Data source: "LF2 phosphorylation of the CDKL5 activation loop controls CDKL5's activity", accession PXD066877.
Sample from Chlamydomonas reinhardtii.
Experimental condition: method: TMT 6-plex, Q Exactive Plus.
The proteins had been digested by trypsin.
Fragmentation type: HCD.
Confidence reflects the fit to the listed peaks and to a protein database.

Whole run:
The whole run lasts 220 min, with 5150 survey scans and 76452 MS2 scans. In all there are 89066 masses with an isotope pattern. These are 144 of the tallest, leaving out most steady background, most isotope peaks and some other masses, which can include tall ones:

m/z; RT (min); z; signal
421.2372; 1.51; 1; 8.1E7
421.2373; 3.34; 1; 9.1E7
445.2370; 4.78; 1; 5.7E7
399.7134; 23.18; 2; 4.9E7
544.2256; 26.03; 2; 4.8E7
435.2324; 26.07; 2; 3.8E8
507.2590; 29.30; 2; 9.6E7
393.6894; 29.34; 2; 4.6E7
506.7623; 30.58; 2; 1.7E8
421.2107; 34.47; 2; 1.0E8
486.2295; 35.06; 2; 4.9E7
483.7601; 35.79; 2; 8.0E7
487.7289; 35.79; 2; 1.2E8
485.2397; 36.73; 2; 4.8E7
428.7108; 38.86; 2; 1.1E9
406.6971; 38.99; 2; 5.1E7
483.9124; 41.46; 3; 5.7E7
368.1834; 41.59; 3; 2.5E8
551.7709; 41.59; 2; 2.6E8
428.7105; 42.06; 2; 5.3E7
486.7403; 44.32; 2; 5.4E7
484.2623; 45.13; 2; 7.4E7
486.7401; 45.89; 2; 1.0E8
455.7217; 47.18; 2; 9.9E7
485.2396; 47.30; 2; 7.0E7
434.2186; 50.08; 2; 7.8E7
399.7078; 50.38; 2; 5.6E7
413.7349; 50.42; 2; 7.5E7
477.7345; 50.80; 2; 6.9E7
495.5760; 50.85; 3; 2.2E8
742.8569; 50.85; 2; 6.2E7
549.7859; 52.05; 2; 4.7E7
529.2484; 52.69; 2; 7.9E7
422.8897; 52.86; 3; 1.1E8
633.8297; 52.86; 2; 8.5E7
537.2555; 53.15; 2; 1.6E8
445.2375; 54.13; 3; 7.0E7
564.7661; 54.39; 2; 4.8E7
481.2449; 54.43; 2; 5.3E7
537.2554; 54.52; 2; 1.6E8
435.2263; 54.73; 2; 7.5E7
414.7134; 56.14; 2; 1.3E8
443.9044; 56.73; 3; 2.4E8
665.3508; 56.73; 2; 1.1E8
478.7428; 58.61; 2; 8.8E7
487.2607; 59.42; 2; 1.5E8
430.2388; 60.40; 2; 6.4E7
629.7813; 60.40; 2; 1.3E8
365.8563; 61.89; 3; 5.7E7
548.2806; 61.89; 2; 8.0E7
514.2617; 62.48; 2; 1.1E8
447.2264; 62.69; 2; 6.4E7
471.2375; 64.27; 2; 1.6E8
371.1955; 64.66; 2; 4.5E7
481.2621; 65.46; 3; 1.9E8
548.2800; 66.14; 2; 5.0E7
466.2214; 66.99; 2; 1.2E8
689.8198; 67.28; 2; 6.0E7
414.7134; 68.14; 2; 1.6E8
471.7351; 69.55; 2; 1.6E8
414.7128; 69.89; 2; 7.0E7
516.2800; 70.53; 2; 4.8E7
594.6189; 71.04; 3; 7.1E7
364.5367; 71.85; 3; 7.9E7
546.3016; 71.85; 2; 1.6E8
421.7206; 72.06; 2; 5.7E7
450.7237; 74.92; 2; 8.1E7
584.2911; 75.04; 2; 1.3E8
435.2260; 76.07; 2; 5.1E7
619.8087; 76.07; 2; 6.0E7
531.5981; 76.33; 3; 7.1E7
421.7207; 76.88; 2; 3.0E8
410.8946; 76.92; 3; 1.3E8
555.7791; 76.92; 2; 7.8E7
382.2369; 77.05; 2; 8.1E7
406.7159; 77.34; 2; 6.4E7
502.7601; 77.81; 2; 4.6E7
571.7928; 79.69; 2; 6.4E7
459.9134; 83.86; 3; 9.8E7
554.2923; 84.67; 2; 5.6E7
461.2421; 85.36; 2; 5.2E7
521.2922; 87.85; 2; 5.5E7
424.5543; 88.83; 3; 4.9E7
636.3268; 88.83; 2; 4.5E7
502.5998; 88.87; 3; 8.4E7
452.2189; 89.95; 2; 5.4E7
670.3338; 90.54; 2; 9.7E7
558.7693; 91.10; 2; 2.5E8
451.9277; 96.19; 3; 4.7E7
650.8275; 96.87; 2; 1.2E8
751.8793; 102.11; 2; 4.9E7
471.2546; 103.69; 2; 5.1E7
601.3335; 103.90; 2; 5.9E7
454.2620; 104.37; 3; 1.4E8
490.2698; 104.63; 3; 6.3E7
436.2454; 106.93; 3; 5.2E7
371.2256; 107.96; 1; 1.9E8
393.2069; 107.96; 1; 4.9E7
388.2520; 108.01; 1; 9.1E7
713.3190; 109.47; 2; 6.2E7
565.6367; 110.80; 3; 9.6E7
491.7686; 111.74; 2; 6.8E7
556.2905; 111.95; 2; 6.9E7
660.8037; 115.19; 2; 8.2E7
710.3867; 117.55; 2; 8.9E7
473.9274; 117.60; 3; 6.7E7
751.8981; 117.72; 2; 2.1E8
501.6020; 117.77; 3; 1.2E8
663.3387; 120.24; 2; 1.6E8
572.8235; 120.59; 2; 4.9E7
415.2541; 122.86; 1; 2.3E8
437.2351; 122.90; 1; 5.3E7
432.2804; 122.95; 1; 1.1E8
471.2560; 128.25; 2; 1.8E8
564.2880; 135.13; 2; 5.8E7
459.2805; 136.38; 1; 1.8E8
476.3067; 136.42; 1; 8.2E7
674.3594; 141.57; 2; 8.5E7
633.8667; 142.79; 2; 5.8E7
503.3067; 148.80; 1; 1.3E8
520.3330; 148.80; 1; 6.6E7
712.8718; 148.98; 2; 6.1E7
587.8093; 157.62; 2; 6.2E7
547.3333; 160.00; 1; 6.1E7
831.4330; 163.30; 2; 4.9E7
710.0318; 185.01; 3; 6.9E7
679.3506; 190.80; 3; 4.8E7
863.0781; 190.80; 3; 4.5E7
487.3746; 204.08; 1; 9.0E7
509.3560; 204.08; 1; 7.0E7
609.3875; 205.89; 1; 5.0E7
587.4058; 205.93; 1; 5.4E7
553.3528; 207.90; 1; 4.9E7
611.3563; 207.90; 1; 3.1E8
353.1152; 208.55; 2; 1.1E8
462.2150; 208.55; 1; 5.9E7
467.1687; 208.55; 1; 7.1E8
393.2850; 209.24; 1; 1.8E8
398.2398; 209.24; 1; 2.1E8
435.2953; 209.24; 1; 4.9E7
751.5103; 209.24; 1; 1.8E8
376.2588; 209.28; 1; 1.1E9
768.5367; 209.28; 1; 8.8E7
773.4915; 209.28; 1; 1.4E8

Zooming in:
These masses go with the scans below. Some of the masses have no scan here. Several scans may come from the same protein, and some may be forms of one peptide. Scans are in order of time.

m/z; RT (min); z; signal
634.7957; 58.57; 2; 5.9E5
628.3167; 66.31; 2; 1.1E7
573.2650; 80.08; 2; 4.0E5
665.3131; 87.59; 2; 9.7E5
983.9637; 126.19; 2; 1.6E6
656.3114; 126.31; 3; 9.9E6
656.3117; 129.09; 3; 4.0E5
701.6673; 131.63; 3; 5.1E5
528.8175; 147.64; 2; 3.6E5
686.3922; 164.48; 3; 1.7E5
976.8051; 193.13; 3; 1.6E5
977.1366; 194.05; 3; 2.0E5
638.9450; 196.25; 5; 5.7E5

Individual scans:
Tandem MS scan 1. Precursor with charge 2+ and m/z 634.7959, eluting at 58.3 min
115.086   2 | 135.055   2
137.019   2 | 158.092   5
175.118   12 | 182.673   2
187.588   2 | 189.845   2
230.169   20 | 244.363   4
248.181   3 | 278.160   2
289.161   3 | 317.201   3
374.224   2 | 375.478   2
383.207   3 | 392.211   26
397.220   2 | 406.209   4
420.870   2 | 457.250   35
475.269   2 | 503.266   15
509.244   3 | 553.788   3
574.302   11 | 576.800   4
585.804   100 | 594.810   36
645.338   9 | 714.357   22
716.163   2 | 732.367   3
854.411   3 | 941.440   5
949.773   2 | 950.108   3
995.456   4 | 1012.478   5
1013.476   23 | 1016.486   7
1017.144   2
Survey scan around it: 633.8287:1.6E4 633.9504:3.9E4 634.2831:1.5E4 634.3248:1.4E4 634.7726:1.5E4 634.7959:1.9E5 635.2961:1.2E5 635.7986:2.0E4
Ion assignments: 175.118 y1 | 289.161 y3 | 457.250 y5 | 317.201 b1 | 374.224 b2 | 503.266 b3 | 574.302 b4 | 645.338 b5 | 158.092 y1-NH3 | 854.411 y10-H3PO4 | 714.357 b6-H3PO4 | 475.269 a3 | 585.804 precursor-H3PO4++ | 230.169 cleaved tag
Peptide: [TMT6plex]-SGEAAS[Phospho]PAGGR [0.99]

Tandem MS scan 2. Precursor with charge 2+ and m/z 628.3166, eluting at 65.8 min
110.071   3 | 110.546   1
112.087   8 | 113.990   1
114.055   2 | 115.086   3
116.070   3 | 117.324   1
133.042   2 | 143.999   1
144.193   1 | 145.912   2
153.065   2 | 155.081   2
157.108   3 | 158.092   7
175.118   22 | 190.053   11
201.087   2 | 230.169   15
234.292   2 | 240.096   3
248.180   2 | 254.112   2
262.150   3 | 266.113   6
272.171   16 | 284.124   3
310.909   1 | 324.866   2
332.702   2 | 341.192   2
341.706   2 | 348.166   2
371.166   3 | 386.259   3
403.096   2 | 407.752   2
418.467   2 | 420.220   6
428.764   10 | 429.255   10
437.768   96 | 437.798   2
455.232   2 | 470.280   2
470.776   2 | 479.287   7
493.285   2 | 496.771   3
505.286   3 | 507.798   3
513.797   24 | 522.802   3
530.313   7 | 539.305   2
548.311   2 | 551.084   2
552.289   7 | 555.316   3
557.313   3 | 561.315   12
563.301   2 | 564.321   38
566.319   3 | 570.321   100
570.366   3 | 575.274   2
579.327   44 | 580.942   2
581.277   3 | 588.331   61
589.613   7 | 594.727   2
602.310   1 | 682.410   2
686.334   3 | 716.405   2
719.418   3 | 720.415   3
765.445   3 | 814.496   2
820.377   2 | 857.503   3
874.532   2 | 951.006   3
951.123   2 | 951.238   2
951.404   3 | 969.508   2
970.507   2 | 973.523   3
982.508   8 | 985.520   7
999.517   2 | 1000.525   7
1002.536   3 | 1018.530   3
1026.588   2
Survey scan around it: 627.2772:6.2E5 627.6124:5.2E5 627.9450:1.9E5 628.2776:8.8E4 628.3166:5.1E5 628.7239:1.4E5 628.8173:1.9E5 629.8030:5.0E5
Ion assignments: 175.118 y1 | 262.150 y2 | 420.220 y4 | 874.532 y6 | 437.768 y6++ | 114.055 b1 | 201.087 b2 | 157.108 y1-H2O | 158.092 y1-NH3 | 857.503 y6-NH3 | 428.764 y6-H2O++ | 429.255 y6-NH3++ | 479.287 y7-H3PO4++ | 522.802 y8-H3PO4++ | 284.124 b3-H3PO4 | 579.327 precursor-H3PO4++ | 112.087 imm R-NH3 | 230.169 cleaved tag
Peptide: [Acetyl]-AST[Phospho]PK[TMT6plex]GTSR [0.99]

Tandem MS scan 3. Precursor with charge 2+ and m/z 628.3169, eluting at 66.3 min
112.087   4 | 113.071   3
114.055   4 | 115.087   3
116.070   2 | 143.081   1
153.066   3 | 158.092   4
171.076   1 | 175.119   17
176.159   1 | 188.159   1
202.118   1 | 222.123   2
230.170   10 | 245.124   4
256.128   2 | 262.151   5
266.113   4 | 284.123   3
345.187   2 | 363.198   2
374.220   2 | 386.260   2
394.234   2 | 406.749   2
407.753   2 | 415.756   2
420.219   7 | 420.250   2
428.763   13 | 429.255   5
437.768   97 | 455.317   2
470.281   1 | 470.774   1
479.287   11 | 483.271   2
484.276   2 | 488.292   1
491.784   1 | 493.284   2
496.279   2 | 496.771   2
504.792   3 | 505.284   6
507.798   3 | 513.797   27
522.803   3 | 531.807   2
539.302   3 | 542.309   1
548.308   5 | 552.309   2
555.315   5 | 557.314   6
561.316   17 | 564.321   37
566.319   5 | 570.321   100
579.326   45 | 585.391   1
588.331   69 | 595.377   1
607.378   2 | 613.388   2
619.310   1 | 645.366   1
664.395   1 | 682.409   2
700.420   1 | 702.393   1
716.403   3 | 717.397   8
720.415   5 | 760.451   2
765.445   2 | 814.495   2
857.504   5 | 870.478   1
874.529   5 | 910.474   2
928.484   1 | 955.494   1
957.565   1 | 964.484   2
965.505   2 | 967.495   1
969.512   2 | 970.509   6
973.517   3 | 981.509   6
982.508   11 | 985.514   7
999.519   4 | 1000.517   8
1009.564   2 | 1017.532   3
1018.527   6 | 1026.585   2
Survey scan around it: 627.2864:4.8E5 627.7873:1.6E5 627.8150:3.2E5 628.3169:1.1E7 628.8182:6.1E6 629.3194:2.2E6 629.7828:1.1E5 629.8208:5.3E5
The same precursor as scan 2. The peaks in common include that scan's b1, y1, y2, y4, y6 and y6++.
Ion assignments: 175.119 y1 | 262.151 y2 | 363.198 y3 | 420.219 y4 | 874.529 y6 | 437.768 y6++ | 114.055 b1 | 158.092 y1-NH3 | 245.124 y2-NH3 | 345.187 y3-H2O | 760.451 y5-NH3 | 857.504 y6-NH3 | 428.763 y6-H2O++ | 429.255 y6-NH3++ | 957.565 y7-H3PO4 | 479.287 y7-H3PO4++ | 522.803 y8-H3PO4++ | 284.123 b3-H3PO4 | 579.326 precursor-H3PO4++ | 619.310 precursor-H2O++ | 613.388 internal PK[TMT6plex]GT | 700.420 internal PK[TMT6plex]GTS | 112.087 imm R-NH3 | 230.170 cleaved tag
Peptide: [Acetyl]-AST[Phospho]PK[TMT6plex]GTSR [0.90]; [Acetyl]-AS[Phospho]TPK[TMT6plex]GTSR [0.10]
The doubt is over which residue is modified.

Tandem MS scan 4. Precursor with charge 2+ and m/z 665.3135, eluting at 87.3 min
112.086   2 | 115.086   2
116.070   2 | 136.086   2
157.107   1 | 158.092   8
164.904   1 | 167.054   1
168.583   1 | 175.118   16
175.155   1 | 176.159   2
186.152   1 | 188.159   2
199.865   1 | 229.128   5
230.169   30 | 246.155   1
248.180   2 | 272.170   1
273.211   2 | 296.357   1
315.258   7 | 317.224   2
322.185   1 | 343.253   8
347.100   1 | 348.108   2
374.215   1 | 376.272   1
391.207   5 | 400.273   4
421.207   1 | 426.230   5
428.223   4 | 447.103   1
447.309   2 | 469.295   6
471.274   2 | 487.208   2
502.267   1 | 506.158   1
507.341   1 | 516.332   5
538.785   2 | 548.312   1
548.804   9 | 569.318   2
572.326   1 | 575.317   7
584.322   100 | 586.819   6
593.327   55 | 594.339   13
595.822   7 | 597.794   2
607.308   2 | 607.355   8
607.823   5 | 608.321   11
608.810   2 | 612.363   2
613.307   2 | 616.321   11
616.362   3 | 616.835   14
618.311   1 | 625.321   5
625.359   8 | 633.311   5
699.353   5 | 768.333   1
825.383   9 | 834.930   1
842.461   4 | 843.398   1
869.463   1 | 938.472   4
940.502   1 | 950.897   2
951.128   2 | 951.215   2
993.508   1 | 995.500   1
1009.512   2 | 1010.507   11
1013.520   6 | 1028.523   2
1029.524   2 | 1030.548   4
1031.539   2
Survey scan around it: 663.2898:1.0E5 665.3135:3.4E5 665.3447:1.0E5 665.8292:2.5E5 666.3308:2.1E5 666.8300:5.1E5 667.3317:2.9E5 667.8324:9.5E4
Ion assignments: 175.118 y1 | 246.155 y2 | 374.215 y4 | 502.267 y5 | 616.321 y6 | 343.253 b1 | 400.273 b2 | 157.107 y1-H2O | 158.092 y1-NH3 | 229.128 y2-NH3 | 699.353 y7-CH4SO | 469.295 b3-H3PO4 | 315.258 a1 | 633.311 precursor-CH4SO++ | 112.086 imm R-NH3 | 230.169 cleaved tag
Peptide: [TMT6plex]-LGS[Phospho]M[Oxidation]NQGAAR [0.90]

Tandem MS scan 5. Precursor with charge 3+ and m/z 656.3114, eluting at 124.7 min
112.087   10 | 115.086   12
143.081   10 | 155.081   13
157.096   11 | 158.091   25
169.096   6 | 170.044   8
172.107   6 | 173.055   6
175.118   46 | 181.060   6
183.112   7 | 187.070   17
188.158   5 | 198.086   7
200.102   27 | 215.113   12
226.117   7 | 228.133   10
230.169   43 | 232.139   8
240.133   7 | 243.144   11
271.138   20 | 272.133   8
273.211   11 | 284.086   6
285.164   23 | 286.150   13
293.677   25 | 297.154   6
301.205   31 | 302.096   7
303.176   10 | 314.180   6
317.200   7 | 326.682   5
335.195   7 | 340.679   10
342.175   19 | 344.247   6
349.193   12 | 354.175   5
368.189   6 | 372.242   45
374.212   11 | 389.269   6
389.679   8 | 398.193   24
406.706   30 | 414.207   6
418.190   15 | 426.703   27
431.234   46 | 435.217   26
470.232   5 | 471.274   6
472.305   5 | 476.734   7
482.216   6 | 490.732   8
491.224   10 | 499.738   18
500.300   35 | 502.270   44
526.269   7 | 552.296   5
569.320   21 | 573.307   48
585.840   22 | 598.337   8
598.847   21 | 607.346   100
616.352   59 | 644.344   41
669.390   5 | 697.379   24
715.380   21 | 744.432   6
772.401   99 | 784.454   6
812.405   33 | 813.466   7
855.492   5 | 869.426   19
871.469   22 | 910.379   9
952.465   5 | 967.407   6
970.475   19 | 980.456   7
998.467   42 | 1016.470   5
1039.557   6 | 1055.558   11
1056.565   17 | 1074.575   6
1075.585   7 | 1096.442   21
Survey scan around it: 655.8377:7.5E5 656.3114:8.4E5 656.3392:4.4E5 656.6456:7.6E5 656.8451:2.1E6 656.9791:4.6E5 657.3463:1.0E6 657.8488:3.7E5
Ion assignments: 175.118 y1 | 232.139 y2 | 303.176 y3 | 374.212 y4 | 431.234 y5 | 502.270 y6 | 573.307 y7 | 644.344 y8 | 715.380 y9 | 772.401 y10 | 871.469 y11 | 301.205 b1 | 372.242 b2 | 500.300 b3 | 910.379 b6 | 967.407 b7 | 1096.442 b8 | 158.091 y1-NH3 | 215.113 y2-NH3 | 285.164 y3-H2O | 286.150 y3-NH3 | 414.207 y5-NH3 | 569.320 b4-H3PO4 | 697.379 b5-H3PO4 | 812.405 b6-H3PO4 | 869.426 b7-H3PO4 | 998.467 b8-H3PO4 | 273.211 a1 | 344.247 a2 | 472.305 a3 | 115.086 internal AA-CO | 143.081 internal AA | 157.096 internal VG | 172.107 internal AQ-CO | 173.055 internal DG | 187.070 internal GE | 200.102 internal AQ | 228.133 internal VGA | 271.138 internal GAAA | 284.086 internal DGE-H2O | 302.096 internal DGE | 112.087 imm R-NH3 | 230.169 cleaved tag
Peptide: [TMT6plex]-AAQS[Phospho]QDGEVGAAAAGAAGR [0.99]

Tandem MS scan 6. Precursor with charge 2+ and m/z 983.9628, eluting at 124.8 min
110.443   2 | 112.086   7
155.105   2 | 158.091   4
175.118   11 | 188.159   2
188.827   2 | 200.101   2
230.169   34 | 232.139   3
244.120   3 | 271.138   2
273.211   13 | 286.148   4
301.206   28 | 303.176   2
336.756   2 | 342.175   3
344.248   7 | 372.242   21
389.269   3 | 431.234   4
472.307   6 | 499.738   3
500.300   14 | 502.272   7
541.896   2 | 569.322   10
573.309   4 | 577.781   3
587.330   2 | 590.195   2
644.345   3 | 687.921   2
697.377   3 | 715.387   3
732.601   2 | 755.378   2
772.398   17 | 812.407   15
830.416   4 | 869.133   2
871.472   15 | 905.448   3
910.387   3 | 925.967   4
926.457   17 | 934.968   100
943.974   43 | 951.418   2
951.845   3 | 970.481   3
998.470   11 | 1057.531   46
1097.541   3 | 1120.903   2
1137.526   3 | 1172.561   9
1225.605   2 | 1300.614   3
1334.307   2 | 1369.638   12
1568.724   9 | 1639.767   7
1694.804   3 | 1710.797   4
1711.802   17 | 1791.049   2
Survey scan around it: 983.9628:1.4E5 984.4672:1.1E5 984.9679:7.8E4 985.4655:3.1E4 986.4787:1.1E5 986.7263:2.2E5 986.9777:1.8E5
Same neutral mass as scan 5, in a different charge state and at about the same time. Shared peaks include scan 5's y3, y5, y6, y7, y8, y9, y10 and y11.
Ion assignments: 175.118 y1 | 232.139 y2 | 303.176 y3 | 431.234 y5 | 502.272 y6 | 573.309 y7 | 644.345 y8 | 715.387 y9 | 772.398 y10 | 871.472 y11 | 1057.531 y13 | 1172.561 y14 | 1300.614 y15 | 301.206 b1 | 372.242 b2 | 500.300 b3 | 910.387 b6 | 158.091 y1-NH3 | 286.148 y3-NH3 | 755.378 y10-NH3 | 577.781 y14-H2O++ | 1369.638 y16-H3PO4 | 1568.724 y18-H3PO4 | 569.322 b4-H3PO4 | 697.377 b5-H3PO4 | 812.407 b6-H3PO4 | 998.470 b8-H3PO4 | 1097.541 b9-H3PO4 | 1225.605 b11-H3PO4 | 1694.804 b18-H3PO4 | 273.211 a1 | 344.248 a2 | 472.307 a3 | 934.968 precursor-H3PO4++ | 200.101 internal AQ | 271.138 internal GAAA | 112.086 imm R-NH3 | 230.169 cleaved tag
Peptide: [TMT6plex]-AAQS[Phospho]QDGEVGAAAAGAAGR [0.99]

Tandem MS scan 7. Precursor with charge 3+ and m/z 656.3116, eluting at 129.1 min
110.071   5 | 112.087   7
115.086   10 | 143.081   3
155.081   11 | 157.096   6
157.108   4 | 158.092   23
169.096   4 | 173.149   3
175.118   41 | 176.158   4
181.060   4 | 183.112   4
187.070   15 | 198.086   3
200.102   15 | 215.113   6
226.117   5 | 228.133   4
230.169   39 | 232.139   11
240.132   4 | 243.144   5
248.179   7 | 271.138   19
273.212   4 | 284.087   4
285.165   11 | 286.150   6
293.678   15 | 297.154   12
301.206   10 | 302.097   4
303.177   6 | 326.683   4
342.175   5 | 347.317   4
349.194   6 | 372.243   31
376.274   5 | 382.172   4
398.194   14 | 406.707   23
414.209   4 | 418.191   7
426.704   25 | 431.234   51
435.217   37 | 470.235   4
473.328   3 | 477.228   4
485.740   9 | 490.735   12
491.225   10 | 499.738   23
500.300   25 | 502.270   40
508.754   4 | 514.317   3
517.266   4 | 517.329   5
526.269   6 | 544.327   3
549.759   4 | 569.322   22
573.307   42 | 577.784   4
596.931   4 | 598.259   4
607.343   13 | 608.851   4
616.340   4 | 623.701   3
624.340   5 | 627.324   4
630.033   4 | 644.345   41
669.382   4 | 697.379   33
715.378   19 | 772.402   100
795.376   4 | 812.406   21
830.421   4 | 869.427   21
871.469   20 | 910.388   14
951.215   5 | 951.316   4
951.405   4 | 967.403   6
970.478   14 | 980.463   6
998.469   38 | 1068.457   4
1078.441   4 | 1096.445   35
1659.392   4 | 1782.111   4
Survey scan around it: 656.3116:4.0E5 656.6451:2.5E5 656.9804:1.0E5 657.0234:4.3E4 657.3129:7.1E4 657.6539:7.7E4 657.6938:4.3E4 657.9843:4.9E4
The same precursor as scan 5, but 4 min later. Shared peaks include that scan's y3, y5, y6, y7, y8, y9, y10 and y11.
Ion assignments: 175.118 y1 | 232.139 y2 | 303.177 y3 | 431.234 y5 | 502.270 y6 | 573.307 y7 | 644.345 y8 | 715.378 y9 | 772.402 y10 | 871.469 y11 | 301.206 b1 | 372.243 b2 | 500.300 b3 | 910.388 b6 | 967.403 b7 | 1096.445 b8 | 157.108 y1-H2O | 158.092 y1-NH3 | 215.113 y2-NH3 | 285.165 y3-H2O | 286.150 y3-NH3 | 414.209 y5-NH3 | 569.322 b4-H3PO4 | 697.379 b5-H3PO4 | 812.406 b6-H3PO4 | 869.427 b7-H3PO4 | 998.469 b8-H3PO4 | 1078.441 b8-H2O | 273.212 a1 | 1068.457 a8 | 115.086 internal AA-CO | 143.081 internal AA | 157.096 internal VG | 187.070 internal GE | 200.102 internal AQ | 228.133 internal VGA | 271.138 internal GAAA | 284.087 internal DGE-H2O | 302.097 internal DGE | 112.087 imm R-NH3 | 230.169 cleaved tag
Peptide: [TMT6plex]-AAQS[Phospho]QDGEVGAAAAGAAGR [0.99]

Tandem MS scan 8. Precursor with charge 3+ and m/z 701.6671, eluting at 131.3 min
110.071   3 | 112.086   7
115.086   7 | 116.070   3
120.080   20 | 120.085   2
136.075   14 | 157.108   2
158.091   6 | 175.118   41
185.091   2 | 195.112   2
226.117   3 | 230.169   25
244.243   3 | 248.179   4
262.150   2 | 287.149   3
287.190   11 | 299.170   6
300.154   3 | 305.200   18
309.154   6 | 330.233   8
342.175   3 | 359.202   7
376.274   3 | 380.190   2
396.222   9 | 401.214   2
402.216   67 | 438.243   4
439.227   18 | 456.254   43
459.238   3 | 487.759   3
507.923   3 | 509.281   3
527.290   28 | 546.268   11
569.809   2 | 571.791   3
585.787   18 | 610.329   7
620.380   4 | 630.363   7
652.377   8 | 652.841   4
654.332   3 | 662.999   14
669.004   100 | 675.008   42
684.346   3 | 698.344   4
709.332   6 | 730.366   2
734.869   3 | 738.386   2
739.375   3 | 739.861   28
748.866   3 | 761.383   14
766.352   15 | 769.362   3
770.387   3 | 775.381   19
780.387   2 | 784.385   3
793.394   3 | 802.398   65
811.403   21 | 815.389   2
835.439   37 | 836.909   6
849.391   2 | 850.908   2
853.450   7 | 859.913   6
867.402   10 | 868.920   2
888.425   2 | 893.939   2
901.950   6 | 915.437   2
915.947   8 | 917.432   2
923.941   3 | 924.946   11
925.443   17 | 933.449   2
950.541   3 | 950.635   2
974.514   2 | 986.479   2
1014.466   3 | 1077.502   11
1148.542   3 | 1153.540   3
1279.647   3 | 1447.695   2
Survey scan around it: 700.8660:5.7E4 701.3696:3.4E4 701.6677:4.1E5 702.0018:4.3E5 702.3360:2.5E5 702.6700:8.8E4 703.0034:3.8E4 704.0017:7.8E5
Ion assignments: 175.118 y1 | 262.150 y2 | 359.202 y3 | 456.254 y4 | 527.290 y5 | 853.450 y8 | 739.375 y13++ | 287.190 b1 | 402.216 b2 | 459.238 b3 | 157.108 y1-H2O | 158.091 y1-NH3 | 342.175 y3-NH3 | 438.243 y4-H2O | 439.227 y4-NH3 | 509.281 y5-H2O | 610.329 y6-H2O | 738.386 y7-H2O | 835.439 y8-H2O | 569.809 y10-H2O++ | 730.366 y13-H2O++ | 802.398 y15-H3PO4++ | 859.913 y16-H3PO4++ | 849.391 b7-H3PO4 | 739.861 b12-H3PO4++ | 775.381 b13-H3PO4++ | 915.947 b16-H3PO4++ | 669.004 precursor-H3PO4+++ | 185.091 internal PS | 195.112 internal PP | 226.117 internal PQ | 112.086 imm R-NH3 | 120.080 imm F | 136.075 imm Y | 230.169 cleaved tag
Peptide: [TMT6plex]-GN[Deamidated]GS[Phospho]YGTFRPQTAPPSR [0.90]

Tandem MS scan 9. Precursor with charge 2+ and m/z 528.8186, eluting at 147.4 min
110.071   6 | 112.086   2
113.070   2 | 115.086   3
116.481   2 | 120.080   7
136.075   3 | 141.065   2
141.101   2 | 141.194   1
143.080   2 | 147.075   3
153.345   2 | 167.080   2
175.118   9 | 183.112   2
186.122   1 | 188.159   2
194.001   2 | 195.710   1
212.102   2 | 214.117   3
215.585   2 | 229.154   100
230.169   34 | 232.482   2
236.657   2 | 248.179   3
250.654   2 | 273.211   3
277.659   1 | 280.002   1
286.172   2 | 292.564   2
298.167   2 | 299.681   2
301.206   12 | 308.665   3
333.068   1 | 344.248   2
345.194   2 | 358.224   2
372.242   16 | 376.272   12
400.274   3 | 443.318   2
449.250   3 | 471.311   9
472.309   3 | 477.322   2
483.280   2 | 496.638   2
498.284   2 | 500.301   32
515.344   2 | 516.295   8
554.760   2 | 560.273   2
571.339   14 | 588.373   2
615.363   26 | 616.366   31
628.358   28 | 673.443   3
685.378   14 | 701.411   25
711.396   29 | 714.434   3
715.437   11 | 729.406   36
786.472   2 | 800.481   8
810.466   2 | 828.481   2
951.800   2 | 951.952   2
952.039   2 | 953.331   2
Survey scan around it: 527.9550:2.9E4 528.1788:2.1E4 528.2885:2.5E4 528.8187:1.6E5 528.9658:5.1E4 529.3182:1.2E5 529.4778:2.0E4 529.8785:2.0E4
Ion assignments: 229.154 y2 | 685.378 y7 | 301.206 b1 | 372.242 b2 | 500.301 b3 | 571.339 b4 | 628.358 b5 | 729.406 b6 | 828.481 b7 | 711.396 b6-H2O | 810.466 b7-H2O | 273.211 a1 | 344.248 a2 | 472.309 a3 | 701.411 a6 | 800.481 a7 | 230.169 cleaved tag
Peptide: [TMT6plex]-AAQAGTVPL [0.98]

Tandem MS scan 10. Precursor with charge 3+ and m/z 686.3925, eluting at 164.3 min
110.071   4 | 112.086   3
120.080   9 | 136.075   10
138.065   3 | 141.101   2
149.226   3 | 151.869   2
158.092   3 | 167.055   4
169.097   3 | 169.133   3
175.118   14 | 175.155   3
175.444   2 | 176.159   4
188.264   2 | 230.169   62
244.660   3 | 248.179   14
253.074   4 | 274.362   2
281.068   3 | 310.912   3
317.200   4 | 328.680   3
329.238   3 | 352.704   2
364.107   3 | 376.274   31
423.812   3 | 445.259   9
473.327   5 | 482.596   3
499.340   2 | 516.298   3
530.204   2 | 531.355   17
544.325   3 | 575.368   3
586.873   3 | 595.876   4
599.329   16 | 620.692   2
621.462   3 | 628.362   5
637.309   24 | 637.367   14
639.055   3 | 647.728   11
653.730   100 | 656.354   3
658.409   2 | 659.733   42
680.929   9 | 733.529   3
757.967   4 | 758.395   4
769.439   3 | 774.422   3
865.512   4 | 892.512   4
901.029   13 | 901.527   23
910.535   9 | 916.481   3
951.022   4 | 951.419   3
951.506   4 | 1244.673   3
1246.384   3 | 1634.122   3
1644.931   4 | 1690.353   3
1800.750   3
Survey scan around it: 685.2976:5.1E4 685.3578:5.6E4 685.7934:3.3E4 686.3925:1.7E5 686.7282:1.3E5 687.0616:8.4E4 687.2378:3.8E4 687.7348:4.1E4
Ion assignments: 376.274 y1 | 733.529 y2 | 423.812 y3++ | 531.355 y5++ | 595.876 y6++ | 680.929 y8++ | 317.200 b1 | 445.259 b2 | 516.298 b3 | 586.873 y6-H2O++ | 757.967 y10-H3PO4++ | 599.329 b4-H3PO4 | 656.354 b5-H3PO4 | 769.439 b6-H3PO4 | 653.730 precursor-H3PO4+++ | 230.169 cleaved tag
Peptide: [TMT6plex]-SQAT[Phospho]GLESQLK[TMT6plex]K[TMT6plex] [0.99]

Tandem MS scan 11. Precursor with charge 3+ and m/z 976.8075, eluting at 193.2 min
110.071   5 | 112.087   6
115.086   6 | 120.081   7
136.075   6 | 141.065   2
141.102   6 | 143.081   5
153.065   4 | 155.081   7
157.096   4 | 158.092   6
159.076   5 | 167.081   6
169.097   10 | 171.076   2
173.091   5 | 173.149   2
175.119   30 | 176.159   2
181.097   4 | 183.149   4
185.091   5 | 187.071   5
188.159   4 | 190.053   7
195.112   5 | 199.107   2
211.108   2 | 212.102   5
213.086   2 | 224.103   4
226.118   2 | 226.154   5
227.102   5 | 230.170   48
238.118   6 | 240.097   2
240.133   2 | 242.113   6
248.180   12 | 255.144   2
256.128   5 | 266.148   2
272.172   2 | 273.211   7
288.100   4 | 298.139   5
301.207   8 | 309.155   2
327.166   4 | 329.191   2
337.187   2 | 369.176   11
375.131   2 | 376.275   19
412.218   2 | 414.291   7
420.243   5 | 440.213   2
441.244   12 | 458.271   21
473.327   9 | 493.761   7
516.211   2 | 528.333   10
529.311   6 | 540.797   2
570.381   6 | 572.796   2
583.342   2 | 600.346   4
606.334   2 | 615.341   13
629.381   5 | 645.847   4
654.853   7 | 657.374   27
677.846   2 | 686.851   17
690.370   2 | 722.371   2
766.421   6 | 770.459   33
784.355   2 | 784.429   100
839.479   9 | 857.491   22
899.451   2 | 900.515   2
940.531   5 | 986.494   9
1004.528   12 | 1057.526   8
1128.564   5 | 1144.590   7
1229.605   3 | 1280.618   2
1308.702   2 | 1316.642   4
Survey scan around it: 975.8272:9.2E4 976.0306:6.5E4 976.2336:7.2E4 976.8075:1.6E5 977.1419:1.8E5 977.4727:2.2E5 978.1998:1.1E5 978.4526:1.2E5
Ion assignments: 175.119 y1 | 458.271 y4 | 529.311 y5 | 600.346 y6 | 784.429 y8 | 899.451 y9 | 986.494 y10 | 1057.526 y11 | 1128.564 y12 | 1229.605 y13 | 1316.642 y14 | 301.207 b1 | 414.291 b2 | 528.333 b3 | 657.374 b4 | 770.459 b5 | 857.491 b6 | 1004.528 b7 | 158.092 y1-NH3 | 441.244 y4-NH3 | 766.421 y8-H2O | 839.479 b6-H2O | 940.531 b7-CH4SO | 1144.590 b9-H3PO4 | 273.211 a1 | 629.381 a4 | 115.086 internal AA-CO | 141.065 internal AS-H2O | 141.102 internal AP-CO | 143.081 internal AA | 155.081 internal TA-H2O | 157.096 internal PS-CO | 159.076 internal AS | 167.081 internal PS-H2O | 169.097 internal AP | 173.091 internal TA | 185.091 internal PS | 187.071 internal DA | 213.086 internal DP | 238.118 internal PSA-H2O | 240.133 internal AAP | 256.128 internal PSA | 327.166 internal PSAA | 112.087 imm R-NH3 | 230.170 cleaved tag
Peptide: [TMT6plex]-ALNELSM[Oxidation]AS[Phospho]LDAASTAASDPSAAPSVR [0.85]

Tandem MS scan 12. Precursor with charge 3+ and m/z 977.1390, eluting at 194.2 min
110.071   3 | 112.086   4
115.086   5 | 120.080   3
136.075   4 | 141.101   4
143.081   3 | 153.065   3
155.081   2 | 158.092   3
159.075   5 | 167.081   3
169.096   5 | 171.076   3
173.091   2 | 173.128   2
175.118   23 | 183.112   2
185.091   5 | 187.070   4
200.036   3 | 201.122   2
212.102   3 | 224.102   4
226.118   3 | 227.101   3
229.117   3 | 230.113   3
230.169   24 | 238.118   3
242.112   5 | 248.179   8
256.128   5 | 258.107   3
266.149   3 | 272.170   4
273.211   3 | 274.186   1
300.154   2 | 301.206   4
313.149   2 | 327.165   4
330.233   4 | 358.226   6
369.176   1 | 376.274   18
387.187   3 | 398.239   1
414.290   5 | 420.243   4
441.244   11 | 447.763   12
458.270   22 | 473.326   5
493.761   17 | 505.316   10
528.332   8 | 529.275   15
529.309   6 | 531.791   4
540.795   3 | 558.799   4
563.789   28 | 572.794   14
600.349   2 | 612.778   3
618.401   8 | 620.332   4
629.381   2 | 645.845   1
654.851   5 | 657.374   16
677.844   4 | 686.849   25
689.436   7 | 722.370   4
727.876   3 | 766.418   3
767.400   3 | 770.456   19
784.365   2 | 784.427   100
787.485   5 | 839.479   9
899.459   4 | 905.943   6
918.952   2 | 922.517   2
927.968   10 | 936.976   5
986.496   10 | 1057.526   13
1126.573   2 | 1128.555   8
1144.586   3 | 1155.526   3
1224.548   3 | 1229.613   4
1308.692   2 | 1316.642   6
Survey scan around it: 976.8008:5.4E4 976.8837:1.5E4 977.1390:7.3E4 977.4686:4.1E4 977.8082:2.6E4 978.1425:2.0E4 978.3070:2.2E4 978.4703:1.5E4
Ion assignments: 175.118 y1 | 274.186 y2 | 458.270 y4 | 529.309 y5 | 600.349 y6 | 784.427 y8 | 899.459 y9 | 986.496 y10 | 1057.526 y11 | 1128.555 y12 | 1229.613 y13 | 1316.642 y14 | 301.206 b1 | 414.290 b2 | 528.332 b3 | 657.374 b4 | 770.456 b5 | 1155.526 b8 | 158.092 y1-NH3 | 441.244 y4-NH3 | 766.418 y8-H2O | 767.400 y8-NH3 | 839.479 b6-H3PO4 | 1144.586 b9-H3PO4 | 1224.548 b9-H2O | 273.211 a1 | 629.381 a4 | 115.086 internal AA-CO | 141.101 internal AP-CO | 143.081 internal AA | 155.081 internal TA-H2O | 159.075 internal AS | 167.081 internal PS-H2O | 169.096 internal AP | 173.091 internal TA | 173.128 internal SL-CO | 183.112 internal SL-H2O | 185.091 internal PS | 187.070 internal DA | 201.122 internal SL | 212.102 internal AAS-H2O | 229.117 internal LD | 230.113 internal AAS | 238.118 internal PSA-H2O | 256.128 internal PSA | 258.107 internal DAA | 300.154 internal LDA | 327.165 internal PSAA | 387.187 internal ASLD | 112.086 imm R-NH3 | 230.169 cleaved tag
Peptide: [TMT6plex]-ALNELS[Phospho]M[Oxidation]ASLDAASTAASDPSAAPSVR isolated at M+1 [0.99]

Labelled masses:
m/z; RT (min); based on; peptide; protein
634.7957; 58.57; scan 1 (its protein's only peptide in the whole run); [TMT6plex]-SGEAAS[Phospho]PAGGR; Uncharacterized protein (A0A2K3DT21) (rests on one peptide)
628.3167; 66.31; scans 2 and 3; [Acetyl]-AST[Phospho]PK[TMT6plex]GTSR; RSP17
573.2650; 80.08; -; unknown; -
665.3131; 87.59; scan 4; [TMT6plex]-LGS[Phospho]M[Oxidation]NQGAAR; Uncharacterized protein (A0A2K3E890)
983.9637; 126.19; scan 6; [TMT6plex]-AAQS[Phospho]QDGEVGAAAAGAAGR; RSP17
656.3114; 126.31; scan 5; [TMT6plex]-AAQS[Phospho]QDGEVGAAAAGAAGR; RSP17
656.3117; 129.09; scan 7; [TMT6plex]-AAQS[Phospho]QDGEVGAAAAGAAGR; RSP17
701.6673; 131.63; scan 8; [TMT6plex]-GN[Deamidated]GS[Phospho]YGTFRPQTAPPSR; RSP17
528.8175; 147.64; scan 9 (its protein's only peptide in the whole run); [TMT6plex]-AAQAGTVPL; SODA (rests on one peptide)
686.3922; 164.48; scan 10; [TMT6plex]-SQAT[Phospho]GLESQLK[TMT6plex]K[TMT6plex]; RSP17
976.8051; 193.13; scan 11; [TMT6plex]-ALNELSM[Oxidation]AS[Phospho]LDAASTAASDPSAAPSVR; RSP17
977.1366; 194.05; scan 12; [TMT6plex]-ALNELS[Phospho]M[Oxidation]ASLDAASTAASDPSAAPSVR isolated at M+1; RSP17
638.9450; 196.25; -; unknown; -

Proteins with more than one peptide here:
- Scans 2, 3, 5, 6, 7, 8, 10, 11 and 12: 5 peptides of Radial spoke protein 17 (RSP17, Q27YT8). These scans cover residues 2-27, 262-273, 425-443 and 749-775 of its 926 residues.